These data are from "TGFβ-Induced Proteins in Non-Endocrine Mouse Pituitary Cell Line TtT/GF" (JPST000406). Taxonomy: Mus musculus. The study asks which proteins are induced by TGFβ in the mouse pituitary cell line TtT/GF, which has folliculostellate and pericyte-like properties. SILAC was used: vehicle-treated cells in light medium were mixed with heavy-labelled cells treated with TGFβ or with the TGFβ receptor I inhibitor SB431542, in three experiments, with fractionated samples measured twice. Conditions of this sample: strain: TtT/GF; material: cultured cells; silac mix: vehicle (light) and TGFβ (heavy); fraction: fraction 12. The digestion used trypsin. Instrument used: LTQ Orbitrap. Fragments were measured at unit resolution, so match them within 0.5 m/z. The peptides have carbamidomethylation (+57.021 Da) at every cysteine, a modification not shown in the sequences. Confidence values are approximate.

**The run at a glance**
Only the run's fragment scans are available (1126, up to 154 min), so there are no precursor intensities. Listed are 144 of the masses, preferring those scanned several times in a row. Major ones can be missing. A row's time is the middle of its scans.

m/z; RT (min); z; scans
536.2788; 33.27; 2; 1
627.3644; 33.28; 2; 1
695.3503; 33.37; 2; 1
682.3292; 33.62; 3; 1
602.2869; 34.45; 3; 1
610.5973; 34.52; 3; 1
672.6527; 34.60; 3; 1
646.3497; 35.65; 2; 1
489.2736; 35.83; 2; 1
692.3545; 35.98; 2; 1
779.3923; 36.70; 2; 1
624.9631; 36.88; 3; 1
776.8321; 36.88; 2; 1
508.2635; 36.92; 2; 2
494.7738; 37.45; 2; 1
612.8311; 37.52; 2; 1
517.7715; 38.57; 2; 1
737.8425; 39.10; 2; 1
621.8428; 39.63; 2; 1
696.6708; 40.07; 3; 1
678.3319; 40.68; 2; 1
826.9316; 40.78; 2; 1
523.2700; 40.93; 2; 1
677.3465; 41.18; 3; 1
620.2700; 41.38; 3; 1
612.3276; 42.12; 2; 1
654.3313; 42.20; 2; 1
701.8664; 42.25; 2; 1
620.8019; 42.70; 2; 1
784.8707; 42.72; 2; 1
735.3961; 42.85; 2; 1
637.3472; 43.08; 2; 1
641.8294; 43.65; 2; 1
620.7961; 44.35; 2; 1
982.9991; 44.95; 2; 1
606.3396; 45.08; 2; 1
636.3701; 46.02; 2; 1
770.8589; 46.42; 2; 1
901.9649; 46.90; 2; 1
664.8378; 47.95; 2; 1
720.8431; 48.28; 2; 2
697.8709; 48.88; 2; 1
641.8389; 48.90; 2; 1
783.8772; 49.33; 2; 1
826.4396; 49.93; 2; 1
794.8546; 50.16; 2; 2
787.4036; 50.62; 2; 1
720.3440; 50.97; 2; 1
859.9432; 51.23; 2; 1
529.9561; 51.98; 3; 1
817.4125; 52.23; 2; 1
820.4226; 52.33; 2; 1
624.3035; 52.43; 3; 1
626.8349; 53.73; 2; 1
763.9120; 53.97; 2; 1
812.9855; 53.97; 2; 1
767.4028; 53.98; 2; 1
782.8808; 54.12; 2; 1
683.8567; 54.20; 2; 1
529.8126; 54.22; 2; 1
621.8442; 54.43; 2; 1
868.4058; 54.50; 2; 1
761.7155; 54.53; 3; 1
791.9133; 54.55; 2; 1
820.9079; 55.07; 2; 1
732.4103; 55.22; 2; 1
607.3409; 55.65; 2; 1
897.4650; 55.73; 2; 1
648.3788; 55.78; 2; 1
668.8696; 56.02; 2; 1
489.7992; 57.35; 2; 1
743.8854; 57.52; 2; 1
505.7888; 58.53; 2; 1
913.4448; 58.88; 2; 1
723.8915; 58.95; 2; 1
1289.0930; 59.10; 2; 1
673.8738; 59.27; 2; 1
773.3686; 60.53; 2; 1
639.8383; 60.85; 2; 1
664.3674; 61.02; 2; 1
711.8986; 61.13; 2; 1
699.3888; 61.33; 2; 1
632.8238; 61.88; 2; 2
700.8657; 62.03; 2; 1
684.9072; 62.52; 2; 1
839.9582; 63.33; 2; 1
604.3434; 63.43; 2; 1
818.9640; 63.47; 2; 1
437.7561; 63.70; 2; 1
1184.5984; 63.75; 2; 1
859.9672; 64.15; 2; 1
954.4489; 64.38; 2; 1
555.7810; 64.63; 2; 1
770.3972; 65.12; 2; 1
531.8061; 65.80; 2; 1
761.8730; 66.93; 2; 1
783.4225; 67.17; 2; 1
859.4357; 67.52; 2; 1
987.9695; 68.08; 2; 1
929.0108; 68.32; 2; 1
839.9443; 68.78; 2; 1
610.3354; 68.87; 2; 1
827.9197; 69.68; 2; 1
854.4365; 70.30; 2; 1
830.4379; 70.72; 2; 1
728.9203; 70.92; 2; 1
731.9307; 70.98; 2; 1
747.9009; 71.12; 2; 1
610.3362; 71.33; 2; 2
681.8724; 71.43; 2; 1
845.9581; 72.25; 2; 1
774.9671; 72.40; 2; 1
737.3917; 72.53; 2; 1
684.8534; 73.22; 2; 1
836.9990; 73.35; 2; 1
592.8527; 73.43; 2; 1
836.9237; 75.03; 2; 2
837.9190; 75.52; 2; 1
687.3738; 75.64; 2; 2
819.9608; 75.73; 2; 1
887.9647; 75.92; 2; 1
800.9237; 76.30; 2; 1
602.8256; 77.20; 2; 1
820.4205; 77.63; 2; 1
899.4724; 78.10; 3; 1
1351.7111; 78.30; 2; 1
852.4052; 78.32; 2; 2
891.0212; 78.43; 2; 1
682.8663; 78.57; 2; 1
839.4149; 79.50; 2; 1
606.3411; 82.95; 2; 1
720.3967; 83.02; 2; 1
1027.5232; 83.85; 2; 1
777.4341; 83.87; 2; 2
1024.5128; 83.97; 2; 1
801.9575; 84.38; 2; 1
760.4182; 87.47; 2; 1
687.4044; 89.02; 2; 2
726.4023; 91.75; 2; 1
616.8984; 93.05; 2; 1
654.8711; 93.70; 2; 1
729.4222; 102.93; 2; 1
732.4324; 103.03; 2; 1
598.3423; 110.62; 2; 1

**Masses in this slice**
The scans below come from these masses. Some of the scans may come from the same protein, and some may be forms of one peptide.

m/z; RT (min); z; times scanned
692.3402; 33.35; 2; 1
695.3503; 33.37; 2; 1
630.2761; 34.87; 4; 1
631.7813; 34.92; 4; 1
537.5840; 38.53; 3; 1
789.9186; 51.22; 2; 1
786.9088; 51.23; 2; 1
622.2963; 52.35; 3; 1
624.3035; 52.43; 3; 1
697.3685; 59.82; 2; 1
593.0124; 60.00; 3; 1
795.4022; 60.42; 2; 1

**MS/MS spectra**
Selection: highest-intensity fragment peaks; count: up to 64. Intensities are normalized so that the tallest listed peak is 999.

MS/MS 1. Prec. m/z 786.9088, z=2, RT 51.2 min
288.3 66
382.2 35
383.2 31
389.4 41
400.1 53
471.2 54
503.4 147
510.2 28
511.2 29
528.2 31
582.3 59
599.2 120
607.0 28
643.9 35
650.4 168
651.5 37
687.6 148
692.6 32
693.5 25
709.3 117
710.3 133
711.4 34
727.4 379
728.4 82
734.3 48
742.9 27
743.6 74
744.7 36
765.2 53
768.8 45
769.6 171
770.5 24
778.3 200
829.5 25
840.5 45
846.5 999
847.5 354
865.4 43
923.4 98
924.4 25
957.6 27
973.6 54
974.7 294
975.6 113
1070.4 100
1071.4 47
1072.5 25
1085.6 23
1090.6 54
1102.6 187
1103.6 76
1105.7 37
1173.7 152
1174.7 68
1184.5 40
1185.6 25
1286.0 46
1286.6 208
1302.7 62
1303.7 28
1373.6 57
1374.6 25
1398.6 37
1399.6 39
Peptide: AQAEAQQPVFNTLR, very high, 99%
Protein: Plectin (Plec, Q9QXS1)
Peak assignments:
846.5 → y7
727.4 → b7
847.5 → y7 iso1
974.7 → y8
1102.6 → y9
650.4 → y5
1173.7 → y10
687.6 → y12²⁺
503.4 → y4
710.3 → b7-NH3
599.2 → b6
709.3 → b7-H2O
975.6 → y8 iso1
923.4 → b9
728.4 → b7 iso1
1103.6 → y9 iso1
1174.7 → y10 iso1
288.3 → y2
1302.7 → y11
582.3 → b6-NH3
471.2 → b5
400.1 → b4
389.4 → y3
1184.5 → b11
1399.6 → b13 iso1
1398.6 → b13
651.5 → y5 iso1
382.2 → b4-H2O
711.4 → b7-NH3 iso1
1303.7 → y11 iso1
957.6 → y8-NH3
924.4 → b9 iso1
829.5 → y7-NH3
1185.6 → b11 iso1
1085.6 → y9-NH3

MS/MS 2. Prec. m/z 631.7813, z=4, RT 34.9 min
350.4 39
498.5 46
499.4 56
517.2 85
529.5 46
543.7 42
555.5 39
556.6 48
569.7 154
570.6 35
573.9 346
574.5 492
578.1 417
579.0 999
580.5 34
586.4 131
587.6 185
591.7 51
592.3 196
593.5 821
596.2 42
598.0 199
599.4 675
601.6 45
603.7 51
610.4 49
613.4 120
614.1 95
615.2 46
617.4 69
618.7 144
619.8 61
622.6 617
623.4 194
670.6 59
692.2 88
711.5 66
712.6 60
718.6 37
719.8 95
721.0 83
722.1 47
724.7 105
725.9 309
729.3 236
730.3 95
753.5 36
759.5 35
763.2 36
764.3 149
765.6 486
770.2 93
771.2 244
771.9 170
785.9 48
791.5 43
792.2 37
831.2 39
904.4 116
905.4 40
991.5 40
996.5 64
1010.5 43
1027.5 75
Peptide: LVHTYDEHSEQVNCCHFTNK(+6.02), very high, 99%
Protein: Apoptotic protease-activating factor 1 (Apaf1, O88879)
Peak assignments:
593.5 → y9²⁺ or y14-H2O³⁺
599.4 → y14³⁺
765.6 → y12²⁺
725.9 → y17³⁺
729.3 → b6
586.4 → a5
730.3 → b6 iso1
719.8 → b12²⁺ or b17³⁺
692.2 → y16³⁺

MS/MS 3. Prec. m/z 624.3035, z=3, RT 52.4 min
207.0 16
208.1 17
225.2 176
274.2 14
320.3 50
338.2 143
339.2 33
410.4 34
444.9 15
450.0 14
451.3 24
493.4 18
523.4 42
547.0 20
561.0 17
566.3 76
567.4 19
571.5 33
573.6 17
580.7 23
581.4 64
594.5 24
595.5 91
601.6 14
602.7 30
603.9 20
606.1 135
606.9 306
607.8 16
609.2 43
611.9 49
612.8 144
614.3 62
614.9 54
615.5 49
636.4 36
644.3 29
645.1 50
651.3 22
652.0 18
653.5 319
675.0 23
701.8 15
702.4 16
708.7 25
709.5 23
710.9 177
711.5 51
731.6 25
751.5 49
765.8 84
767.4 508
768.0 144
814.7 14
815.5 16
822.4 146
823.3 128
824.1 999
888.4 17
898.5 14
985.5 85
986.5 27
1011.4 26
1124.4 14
Peptide: SHLLDCCPHDILAGTR(+6.02), very high, 99%
Protein: Putative RNA-binding protein Luc7-like 1 (Luc7l, Q9CYI4)
Peak assignments:
824.1 → y14²⁺
653.5 → y11²⁺
710.9 → y12²⁺
225.2 → b2
338.2 → b3
595.5 → y15³⁺
985.5 → y9
566.3 → b5
320.3 → b3-H2O
751.5 → y7
523.4 → y5
636.4 → y6
410.4 → y4
644.3 → y11-H2O²⁺
986.5 → y9 iso1
731.6 → b12²⁺
451.3 → b4
675.0 → b11²⁺
567.4 → b5 iso1

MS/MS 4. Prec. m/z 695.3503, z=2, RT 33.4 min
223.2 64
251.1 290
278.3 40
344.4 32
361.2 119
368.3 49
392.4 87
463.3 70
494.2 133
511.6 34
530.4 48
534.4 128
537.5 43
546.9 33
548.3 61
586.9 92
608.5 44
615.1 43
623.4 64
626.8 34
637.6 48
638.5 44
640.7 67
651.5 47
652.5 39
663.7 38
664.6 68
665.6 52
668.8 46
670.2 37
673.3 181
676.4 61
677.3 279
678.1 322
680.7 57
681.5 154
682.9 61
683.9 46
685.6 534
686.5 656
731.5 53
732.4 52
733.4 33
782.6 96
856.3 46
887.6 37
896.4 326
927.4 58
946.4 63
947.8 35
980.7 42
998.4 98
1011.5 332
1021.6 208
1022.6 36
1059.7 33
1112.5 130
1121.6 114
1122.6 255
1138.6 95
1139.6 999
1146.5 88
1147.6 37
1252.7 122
Peptide: HLQDNTFAANPR(+6.02), very high, 99%
Protein: Nuclear pore complex protein Nup85 (Nup85, Q8R480)
Peak assignments:
1139.6 → y10
686.5 → prec-H2O²⁺
1011.5 → y9
896.4 → y8
251.1 → b2
1122.6 → y10-NH3
681.5 → y6
494.2 → b4
1112.5 → b10
534.4 → y5
1252.7 → y11
361.2 → b3-H2O
1121.6 → y10-H2O
998.4 → b9
782.6 → y7
392.4 → y3
463.3 → y4
223.2 → a2
927.4 → b8
856.3 → b7
278.3 → y2
626.8 → y11²⁺

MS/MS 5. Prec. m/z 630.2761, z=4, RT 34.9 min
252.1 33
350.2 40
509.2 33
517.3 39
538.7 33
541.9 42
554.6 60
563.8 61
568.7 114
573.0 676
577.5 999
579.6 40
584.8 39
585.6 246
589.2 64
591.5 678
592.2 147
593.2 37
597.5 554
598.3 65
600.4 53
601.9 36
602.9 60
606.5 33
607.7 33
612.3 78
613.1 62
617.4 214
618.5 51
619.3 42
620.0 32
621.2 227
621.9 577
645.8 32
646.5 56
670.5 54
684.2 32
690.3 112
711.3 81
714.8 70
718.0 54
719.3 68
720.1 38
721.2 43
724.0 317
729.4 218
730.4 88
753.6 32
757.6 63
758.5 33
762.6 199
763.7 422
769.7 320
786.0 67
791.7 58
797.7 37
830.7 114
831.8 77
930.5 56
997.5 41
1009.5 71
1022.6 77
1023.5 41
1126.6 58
Relative to scan 2, this peptide measures about 6.02 Da lighter. Shared peaks include that scan's b6. Moved by the same mass, divided by the ion's charge: scan 2's y12²⁺ to 762.6, y16³⁺ to 690.3, y17³⁺ to 724.0.
Peptide: LVHTYDEHSEQVNCCHFTNK, very high, 99%
Protein: Apoptotic protease-activating factor 1 (Apaf1, O88879)
Peak assignments:
597.5 → y14³⁺ or b10-H2O²⁺
769.7 → y18³⁺
724.0 → y17³⁺
729.4 → b6
762.6 → y12²⁺
830.7 → y13²⁺
690.3 → y16³⁺
730.4 → b6 iso1
350.2 → b3
606.5 → b10²⁺
509.2 → y4

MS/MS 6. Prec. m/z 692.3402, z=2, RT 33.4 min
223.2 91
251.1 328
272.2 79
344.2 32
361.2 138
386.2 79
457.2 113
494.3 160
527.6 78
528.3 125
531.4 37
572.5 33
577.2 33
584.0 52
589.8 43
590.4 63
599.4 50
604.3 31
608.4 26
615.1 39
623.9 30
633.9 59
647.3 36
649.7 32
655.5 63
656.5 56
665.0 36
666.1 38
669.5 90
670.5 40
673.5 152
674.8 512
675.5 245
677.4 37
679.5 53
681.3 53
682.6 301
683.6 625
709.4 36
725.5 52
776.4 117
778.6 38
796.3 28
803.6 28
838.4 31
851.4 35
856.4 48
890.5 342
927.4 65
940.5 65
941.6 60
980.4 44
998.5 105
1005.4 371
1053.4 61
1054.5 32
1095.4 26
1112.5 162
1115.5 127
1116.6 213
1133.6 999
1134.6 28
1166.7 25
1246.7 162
Against scan 4, this peptide measures about 6.02 Da lighter. Recurring here: scan 4's b2, b4, b7, b8, b9 and b10. Shifted by that mass: scan 4's y2 to 272.2, y3 to 386.2, y4 to 457.2, y5 to 528.3, y6 to 675.5.
Peptide: HLQDNTFAANPR, very high, 99%
Protein: Nuclear pore complex protein Nup85 (Nup85, Q8R480)
Peak assignments:
1133.6 → y10
683.6 → prec-H2O²⁺
1005.4 → y9
890.5 → y8
251.1 → b2
675.5 → y6
1116.6 → y10-NH3
1112.5 → b10
1246.7 → y11
494.3 → b4
361.2 → b3-H2O
1115.5 → y10-H2O
528.3 → y5
776.4 → y7
457.2 → y4
998.5 → b9
223.2 → a2
386.2 → y3
272.2 → y2
927.4 → b8
590.4 → b5-H2O
856.4 → b7
980.4 → b9-H2O
709.4 → b6
838.4 → b7-H2O
623.9 → y11²⁺
1134.6 → y10 iso1
608.4 → b5
1095.4 → b10-NH3

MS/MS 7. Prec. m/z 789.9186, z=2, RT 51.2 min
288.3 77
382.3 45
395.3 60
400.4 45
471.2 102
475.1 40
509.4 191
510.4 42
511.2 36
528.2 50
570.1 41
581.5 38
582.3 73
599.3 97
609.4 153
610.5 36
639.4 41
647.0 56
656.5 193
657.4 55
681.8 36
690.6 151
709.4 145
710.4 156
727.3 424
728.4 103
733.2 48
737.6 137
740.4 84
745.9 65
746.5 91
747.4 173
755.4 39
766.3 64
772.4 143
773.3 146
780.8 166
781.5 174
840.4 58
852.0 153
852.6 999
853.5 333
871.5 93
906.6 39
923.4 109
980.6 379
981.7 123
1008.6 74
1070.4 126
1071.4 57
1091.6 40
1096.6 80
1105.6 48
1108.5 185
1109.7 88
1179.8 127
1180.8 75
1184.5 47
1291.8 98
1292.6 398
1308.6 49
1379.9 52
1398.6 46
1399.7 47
Against scan 1, this peptide measures about 6.02 Da heavier. Recurring here: scan 1's b4, b5, b6, b7, b9, b11 and b13. Shifted by that mass: scan 1's y3 to 395.3, y4 to 509.4, y5 to 656.5, y7 to 852.6, y8 to 980.6.
Peptide: AQAEAQQPVFNTLR(+6.02), very high, 99%
Protein: Plectin (Plec, Q9QXS1)
Peak assignments:
852.6 → y7
727.3 → b7
980.6 → y8
853.5 → y7 iso1
656.5 → y5
509.4 → y4
1108.5 → y9
780.8 → prec-H2O²⁺
710.4 → b7-NH3
690.6 → y12²⁺
709.4 → b7-H2O
737.6 → y6-H2O
1179.8 → y10
1070.4 → b10
981.7 → y8 iso1
923.4 → b9
728.4 → b7 iso1
471.2 → b5
1291.8 → y11-NH3
599.3 → b6
1180.8 → y10 iso1
582.3 → b6-NH3
395.3 → y3
1071.4 → b10 iso1
657.4 → y5 iso1
1379.9 → y12
1308.6 → y11
1399.7 → b13 iso1
1184.5 → b11
1398.6 → b13
400.4 → b4
382.3 → b4-H2O
510.4 → y4 iso1
639.4 → y5-NH3
1091.6 → y9-NH3
906.6 → b9-NH3
755.4 → y6

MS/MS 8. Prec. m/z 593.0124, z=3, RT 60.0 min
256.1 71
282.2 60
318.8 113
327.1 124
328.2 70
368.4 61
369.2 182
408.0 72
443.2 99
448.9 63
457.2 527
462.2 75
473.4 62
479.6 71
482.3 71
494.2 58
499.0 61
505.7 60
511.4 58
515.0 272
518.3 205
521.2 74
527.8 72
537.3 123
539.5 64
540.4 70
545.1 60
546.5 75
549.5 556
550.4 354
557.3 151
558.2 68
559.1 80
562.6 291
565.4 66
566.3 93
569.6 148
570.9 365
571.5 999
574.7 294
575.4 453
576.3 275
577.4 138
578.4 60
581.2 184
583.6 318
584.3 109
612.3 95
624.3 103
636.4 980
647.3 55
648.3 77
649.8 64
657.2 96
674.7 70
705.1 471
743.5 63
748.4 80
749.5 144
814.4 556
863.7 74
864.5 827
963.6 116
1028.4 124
Peptide: K(+6.02)GVNLPGAAVDLPAVSEK(+6.02), very high, 98%
Protein: Pyruvate kinase PKM (Pkm, P52480)
Peak assignments:
571.5 → b12²⁺
636.4 → y6
864.5 → y8
814.4 → b9
457.2 → b10²⁺
705.1 → b15²⁺
515.0 → b11²⁺
518.3 → b5
369.2 → y3
749.5 → y7
963.6 → y9
318.8 → y6²⁺
748.4 → b16²⁺
521.2 → y5-H2O
482.3 → y9²⁺
743.5 → b8
282.2 → y2

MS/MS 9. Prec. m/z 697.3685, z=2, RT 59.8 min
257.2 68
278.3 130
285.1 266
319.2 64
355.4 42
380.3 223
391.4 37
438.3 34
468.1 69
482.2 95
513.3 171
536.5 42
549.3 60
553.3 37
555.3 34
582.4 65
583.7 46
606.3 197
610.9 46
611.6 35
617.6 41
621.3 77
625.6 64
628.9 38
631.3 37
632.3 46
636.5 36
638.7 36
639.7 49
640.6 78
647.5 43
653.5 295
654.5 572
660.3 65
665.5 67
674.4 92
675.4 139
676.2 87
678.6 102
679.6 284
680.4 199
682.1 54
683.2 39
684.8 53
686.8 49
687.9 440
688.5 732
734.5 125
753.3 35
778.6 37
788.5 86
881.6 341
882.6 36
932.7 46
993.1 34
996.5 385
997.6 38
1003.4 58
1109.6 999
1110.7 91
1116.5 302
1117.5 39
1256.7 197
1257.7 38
Peptide: HFLDFQGSAIPR(+6.02), very high, 99%
Protein: Prostaglandin reductase-3 (Ptgr3, Q8BGC4)
Peak assignments:
1109.6 → y10
688.5 → prec-H2O²⁺
996.5 → y9
881.6 → y8
1116.5 → b10
285.1 → b2
380.3 → b3-H2O
606.3 → y6
1256.7 → y11
513.3 → b4
278.3 → y2
734.5 → y7
1110.7 → y10 iso1
788.5 → b6
257.2 → a2
660.3 → b5
549.3 → y5
1003.4 → b9
632.3 → a5
1117.5 → b10 iso1
1257.7 → y11 iso1
628.9 → y11²⁺
997.6 → y9 iso1
391.4 → y3
882.6 → y8 iso1

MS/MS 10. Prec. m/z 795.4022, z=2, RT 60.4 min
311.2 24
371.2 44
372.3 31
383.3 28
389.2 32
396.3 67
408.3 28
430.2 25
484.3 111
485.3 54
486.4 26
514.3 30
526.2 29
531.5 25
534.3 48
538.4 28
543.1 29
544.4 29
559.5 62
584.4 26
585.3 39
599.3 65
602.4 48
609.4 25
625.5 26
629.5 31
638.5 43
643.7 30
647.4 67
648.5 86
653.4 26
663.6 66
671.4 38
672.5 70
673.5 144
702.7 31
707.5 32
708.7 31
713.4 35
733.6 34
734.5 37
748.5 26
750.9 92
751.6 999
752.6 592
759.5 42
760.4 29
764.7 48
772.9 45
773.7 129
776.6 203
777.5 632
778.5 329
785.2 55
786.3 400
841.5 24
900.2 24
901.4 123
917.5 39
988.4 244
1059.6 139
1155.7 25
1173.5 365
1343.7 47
Peptide: FVGINASDINYSAGR(+6.02), very high, 99%
Protein: Prostaglandin reductase-3 (Ptgr3, Q8BGC4)
Peak assignments:
1173.5 → y11
988.4 → y9
776.6 → a8
673.5 → y6
1059.6 → y10
901.4 → y8
396.3 → y4
559.5 → y5
602.4 → b6
1343.7 → y13
917.5 → b9
585.3 → b6-NH3
671.4 → b7-H2O
514.3 → b5-NH3
584.4 → b6-H2O
531.5 → b5
1155.7 → y11-H2O

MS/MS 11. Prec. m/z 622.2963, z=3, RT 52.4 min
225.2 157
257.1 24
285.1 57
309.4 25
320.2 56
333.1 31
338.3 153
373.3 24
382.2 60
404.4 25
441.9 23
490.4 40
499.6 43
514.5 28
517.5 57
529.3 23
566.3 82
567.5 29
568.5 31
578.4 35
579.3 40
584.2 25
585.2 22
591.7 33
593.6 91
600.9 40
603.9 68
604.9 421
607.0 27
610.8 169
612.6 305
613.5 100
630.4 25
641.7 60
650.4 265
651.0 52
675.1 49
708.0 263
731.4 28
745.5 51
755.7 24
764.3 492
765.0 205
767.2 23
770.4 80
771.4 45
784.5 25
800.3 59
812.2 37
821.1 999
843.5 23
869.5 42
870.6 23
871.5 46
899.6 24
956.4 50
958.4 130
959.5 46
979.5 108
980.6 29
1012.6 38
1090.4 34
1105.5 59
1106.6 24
Against scan 3, the neutral mass is about 6.02 Da lighter. Recurring here: scan 3's b2, b3, b5 and b12²⁺. Shifted by that mass: that scan's y4 to 404.4, y5 to 517.5, y6 to 630.4, y7 to 745.5, y9 to 979.5.
Peptide: SHLLDCCPHDILAGTR, very high, 99%
Protein: Putative RNA-binding protein Luc7-like 1 (Luc7l, Q9CYI4)
Peak assignments:
821.1 → y14²⁺
764.3 → y13²⁺
650.4 → y11²⁺
708.0 → y12²⁺
225.2 → b2
338.3 → b3
979.5 → y9
593.6 → y15³⁺
566.3 → b5
517.5 → y5
320.2 → b3-H2O
745.5 → y7
490.4 → y9²⁺
333.1 → y3
980.6 → y9 iso1
567.5 → b5 iso1
731.4 → b12²⁺
404.4 → y4
630.4 → y6
373.3 → y7²⁺
441.9 → y8²⁺

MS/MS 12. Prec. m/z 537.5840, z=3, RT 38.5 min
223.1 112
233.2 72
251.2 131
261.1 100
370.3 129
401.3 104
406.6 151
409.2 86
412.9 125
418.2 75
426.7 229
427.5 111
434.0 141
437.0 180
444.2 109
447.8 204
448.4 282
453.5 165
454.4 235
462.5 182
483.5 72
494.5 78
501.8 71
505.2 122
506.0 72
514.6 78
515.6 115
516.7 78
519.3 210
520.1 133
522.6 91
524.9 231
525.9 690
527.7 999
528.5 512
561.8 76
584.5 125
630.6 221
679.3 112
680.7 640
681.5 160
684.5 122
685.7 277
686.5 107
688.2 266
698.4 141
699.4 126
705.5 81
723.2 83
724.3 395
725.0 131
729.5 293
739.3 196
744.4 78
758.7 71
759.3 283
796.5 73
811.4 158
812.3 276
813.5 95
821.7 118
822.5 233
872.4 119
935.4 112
Peptide: YSTHLHLAEDCMK(+6.02), very high, 99%
Protein: Syntaxin-binding protein 1 (Stxbp1, O08599)
Peak assignments:
680.7 → y11²⁺
724.3 → y12²⁺
759.3 → y6
688.2 → y5
426.7 → b7²⁺
630.6 → y10²⁺
739.3 → b6
462.5 → b8²⁺
437.0 → y7²⁺
251.2 → b2
370.3 → b6²⁺
584.5 → b10²⁺
505.2 → y8²⁺
872.4 → y7
444.2 → y3
561.8 → y9²⁺
233.2 → b2-H2O
483.5 → y12³⁺

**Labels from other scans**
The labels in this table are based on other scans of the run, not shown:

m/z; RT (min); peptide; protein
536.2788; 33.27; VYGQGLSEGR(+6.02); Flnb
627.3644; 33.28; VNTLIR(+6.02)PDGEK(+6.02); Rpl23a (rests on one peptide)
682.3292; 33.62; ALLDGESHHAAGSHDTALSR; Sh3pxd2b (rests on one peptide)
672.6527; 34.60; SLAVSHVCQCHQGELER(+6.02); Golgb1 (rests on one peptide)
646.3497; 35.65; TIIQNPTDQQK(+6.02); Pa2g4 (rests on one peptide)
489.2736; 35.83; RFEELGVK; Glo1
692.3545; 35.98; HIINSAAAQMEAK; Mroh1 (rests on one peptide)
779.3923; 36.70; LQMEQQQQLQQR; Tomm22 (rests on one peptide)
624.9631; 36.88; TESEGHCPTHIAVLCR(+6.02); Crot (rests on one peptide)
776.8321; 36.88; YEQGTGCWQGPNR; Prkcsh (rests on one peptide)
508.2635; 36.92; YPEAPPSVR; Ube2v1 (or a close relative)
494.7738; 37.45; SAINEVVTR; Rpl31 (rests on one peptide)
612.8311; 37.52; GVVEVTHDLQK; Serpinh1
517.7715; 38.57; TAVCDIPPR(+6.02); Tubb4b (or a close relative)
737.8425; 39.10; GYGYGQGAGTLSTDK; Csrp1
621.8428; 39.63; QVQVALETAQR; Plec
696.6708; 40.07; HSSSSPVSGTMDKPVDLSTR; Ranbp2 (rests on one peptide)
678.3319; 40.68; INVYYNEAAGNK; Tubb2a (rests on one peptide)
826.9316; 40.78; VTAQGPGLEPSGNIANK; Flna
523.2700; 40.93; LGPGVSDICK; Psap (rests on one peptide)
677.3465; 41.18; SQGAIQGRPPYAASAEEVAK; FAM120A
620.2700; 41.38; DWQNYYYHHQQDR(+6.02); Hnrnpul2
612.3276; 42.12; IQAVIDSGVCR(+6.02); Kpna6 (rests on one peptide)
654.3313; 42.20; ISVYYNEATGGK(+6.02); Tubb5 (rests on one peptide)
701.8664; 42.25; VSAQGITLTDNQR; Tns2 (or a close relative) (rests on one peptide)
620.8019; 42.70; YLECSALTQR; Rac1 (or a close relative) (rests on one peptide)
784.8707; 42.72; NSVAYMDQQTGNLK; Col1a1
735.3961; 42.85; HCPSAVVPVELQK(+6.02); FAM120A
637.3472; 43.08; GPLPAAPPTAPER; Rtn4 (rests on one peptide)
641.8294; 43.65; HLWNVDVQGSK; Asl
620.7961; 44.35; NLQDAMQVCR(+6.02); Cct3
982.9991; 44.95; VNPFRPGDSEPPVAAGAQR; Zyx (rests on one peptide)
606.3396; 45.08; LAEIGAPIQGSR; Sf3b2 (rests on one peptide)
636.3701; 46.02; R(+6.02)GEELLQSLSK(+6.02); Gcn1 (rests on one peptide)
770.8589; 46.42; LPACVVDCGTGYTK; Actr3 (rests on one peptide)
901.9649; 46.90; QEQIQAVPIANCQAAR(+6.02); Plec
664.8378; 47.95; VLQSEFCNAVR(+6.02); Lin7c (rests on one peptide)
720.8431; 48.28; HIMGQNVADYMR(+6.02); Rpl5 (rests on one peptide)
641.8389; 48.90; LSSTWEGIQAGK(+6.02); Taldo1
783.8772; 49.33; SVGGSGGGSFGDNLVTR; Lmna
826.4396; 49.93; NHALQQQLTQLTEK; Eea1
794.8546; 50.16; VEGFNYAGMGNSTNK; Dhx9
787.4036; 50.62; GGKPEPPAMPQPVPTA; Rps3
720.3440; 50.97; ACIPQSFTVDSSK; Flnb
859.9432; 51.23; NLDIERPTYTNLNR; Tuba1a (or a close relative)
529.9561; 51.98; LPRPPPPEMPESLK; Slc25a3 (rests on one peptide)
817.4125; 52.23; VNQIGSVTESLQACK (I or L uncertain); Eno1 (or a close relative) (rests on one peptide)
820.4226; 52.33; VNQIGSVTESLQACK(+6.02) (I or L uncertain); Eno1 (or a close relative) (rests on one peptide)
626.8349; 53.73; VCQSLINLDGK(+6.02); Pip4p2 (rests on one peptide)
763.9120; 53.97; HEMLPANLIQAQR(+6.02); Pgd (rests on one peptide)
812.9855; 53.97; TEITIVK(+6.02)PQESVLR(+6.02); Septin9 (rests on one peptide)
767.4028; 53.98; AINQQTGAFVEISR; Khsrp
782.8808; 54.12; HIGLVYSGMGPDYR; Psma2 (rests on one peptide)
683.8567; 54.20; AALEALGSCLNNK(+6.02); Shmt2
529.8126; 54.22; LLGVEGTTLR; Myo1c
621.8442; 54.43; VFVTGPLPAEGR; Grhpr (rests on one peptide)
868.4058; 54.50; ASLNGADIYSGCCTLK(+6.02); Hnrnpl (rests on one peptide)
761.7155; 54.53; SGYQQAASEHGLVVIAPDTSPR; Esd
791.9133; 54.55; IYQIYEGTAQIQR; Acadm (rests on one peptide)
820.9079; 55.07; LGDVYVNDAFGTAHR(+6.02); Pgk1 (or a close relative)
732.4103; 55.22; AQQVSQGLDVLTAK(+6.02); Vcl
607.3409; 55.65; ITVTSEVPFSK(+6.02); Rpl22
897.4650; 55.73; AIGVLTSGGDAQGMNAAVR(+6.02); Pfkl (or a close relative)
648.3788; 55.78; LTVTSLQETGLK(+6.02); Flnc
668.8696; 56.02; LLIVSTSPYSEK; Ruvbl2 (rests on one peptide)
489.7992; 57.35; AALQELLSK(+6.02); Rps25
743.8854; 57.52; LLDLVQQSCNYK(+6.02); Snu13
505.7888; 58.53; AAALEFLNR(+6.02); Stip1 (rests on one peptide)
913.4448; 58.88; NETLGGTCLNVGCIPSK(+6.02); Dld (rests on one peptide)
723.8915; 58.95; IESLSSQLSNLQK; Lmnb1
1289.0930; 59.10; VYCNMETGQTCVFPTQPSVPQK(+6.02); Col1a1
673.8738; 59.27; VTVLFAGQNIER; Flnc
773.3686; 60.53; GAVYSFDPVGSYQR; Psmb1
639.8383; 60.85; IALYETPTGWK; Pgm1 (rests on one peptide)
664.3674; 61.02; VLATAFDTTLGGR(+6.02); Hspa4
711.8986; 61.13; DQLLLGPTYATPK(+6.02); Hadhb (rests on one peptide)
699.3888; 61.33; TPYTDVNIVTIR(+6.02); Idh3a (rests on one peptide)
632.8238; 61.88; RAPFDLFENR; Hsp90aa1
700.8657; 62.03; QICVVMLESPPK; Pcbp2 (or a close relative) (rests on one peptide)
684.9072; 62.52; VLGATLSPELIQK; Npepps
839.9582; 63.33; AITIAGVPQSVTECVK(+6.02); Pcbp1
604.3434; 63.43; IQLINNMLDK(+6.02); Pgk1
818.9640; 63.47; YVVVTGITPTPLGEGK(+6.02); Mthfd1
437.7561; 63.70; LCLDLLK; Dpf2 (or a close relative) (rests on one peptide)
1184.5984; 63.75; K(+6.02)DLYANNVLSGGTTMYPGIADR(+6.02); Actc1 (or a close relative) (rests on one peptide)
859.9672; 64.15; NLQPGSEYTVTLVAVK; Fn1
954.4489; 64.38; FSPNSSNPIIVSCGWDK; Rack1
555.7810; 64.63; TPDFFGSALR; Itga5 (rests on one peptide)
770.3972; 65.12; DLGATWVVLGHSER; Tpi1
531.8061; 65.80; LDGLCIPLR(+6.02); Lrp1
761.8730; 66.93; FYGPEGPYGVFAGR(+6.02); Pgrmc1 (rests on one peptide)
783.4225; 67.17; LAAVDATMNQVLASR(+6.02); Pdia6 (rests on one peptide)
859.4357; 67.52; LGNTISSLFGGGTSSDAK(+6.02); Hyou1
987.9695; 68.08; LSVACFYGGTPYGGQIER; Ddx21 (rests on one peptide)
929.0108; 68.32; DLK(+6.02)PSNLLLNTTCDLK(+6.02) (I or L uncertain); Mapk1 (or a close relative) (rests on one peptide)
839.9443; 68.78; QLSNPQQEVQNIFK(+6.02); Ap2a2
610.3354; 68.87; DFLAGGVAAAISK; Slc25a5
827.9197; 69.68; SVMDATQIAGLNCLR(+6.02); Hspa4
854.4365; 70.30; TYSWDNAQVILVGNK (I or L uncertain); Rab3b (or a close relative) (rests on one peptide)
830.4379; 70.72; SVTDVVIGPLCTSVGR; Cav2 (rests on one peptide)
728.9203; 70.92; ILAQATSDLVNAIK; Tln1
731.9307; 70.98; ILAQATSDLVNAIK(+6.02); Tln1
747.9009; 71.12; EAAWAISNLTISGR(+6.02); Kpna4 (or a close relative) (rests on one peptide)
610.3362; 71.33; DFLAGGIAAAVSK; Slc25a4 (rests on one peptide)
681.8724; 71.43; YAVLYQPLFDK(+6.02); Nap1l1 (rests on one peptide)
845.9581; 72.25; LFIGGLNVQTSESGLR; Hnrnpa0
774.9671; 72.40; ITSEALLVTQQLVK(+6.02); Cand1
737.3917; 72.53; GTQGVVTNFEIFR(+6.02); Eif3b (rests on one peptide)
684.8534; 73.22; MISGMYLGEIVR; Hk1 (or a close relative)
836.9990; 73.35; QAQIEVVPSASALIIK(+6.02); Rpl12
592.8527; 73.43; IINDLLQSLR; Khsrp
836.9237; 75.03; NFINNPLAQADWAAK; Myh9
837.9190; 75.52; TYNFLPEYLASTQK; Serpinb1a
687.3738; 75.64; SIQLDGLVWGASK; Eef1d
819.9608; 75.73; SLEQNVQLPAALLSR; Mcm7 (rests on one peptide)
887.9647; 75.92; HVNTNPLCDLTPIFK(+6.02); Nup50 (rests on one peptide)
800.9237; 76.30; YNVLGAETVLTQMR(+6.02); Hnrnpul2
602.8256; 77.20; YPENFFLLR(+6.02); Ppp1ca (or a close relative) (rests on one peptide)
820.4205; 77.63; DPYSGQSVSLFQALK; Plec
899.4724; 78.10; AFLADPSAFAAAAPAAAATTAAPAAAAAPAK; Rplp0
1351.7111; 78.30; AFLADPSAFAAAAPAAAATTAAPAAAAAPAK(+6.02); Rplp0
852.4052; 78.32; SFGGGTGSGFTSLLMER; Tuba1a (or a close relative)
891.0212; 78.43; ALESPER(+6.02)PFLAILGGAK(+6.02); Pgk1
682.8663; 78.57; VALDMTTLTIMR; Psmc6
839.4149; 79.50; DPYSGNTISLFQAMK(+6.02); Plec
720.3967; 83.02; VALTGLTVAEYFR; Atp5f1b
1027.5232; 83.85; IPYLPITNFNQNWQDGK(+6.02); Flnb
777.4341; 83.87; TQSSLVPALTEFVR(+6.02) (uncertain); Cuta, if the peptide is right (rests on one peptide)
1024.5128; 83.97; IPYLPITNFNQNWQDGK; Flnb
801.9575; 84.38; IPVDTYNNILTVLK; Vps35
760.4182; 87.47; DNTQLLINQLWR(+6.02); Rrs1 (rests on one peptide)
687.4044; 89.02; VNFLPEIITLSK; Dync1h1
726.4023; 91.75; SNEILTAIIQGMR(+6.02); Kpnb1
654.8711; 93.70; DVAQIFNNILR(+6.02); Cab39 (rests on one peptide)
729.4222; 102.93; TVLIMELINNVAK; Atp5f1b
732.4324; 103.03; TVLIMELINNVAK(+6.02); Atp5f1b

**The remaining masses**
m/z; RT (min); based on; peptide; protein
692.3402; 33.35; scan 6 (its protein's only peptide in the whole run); HLQDNTFAANPR; Nup85 (rests on one peptide)
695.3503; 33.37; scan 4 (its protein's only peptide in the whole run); HLQDNTFAANPR(+6.02); Nup85 (rests on one peptide)
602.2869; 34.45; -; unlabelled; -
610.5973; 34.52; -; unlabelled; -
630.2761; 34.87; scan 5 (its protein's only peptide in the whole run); LVHTYDEHSEQVNCCHFTNK; Apaf1 (rests on one peptide)
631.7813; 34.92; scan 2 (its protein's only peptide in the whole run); LVHTYDEHSEQVNCCHFTNK(+6.02); Apaf1 (rests on one peptide)
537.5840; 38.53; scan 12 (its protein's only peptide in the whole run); YSTHLHLAEDCMK(+6.02); Stxbp1 (rests on one peptide)
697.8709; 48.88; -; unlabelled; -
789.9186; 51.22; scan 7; AQAEAQQPVFNTLR(+6.02); Plec
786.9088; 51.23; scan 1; AQAEAQQPVFNTLR; Plec
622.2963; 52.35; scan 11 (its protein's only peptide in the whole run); SHLLDCCPHDILAGTR; Luc7l (rests on one peptide)
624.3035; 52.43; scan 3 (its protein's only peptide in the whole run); SHLLDCCPHDILAGTR(+6.02); Luc7l (rests on one peptide)
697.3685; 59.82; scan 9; HFLDFQGSAIPR(+6.02); Ptgr3
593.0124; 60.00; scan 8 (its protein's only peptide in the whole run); K(+6.02)GVNLPGAAVDLPAVSEK(+6.02); Pkm (rests on one peptide)
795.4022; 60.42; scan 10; FVGINASDINYSAGR(+6.02); Ptgr3
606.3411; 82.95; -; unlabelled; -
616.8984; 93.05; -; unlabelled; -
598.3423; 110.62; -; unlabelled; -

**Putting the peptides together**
- Scans 9 and 10: 2 peptides of Prostaglandin reductase-3 (Ptgr3, Q8BGC4). These scans cover residues 20-31 and 71-85 of its 377 residues.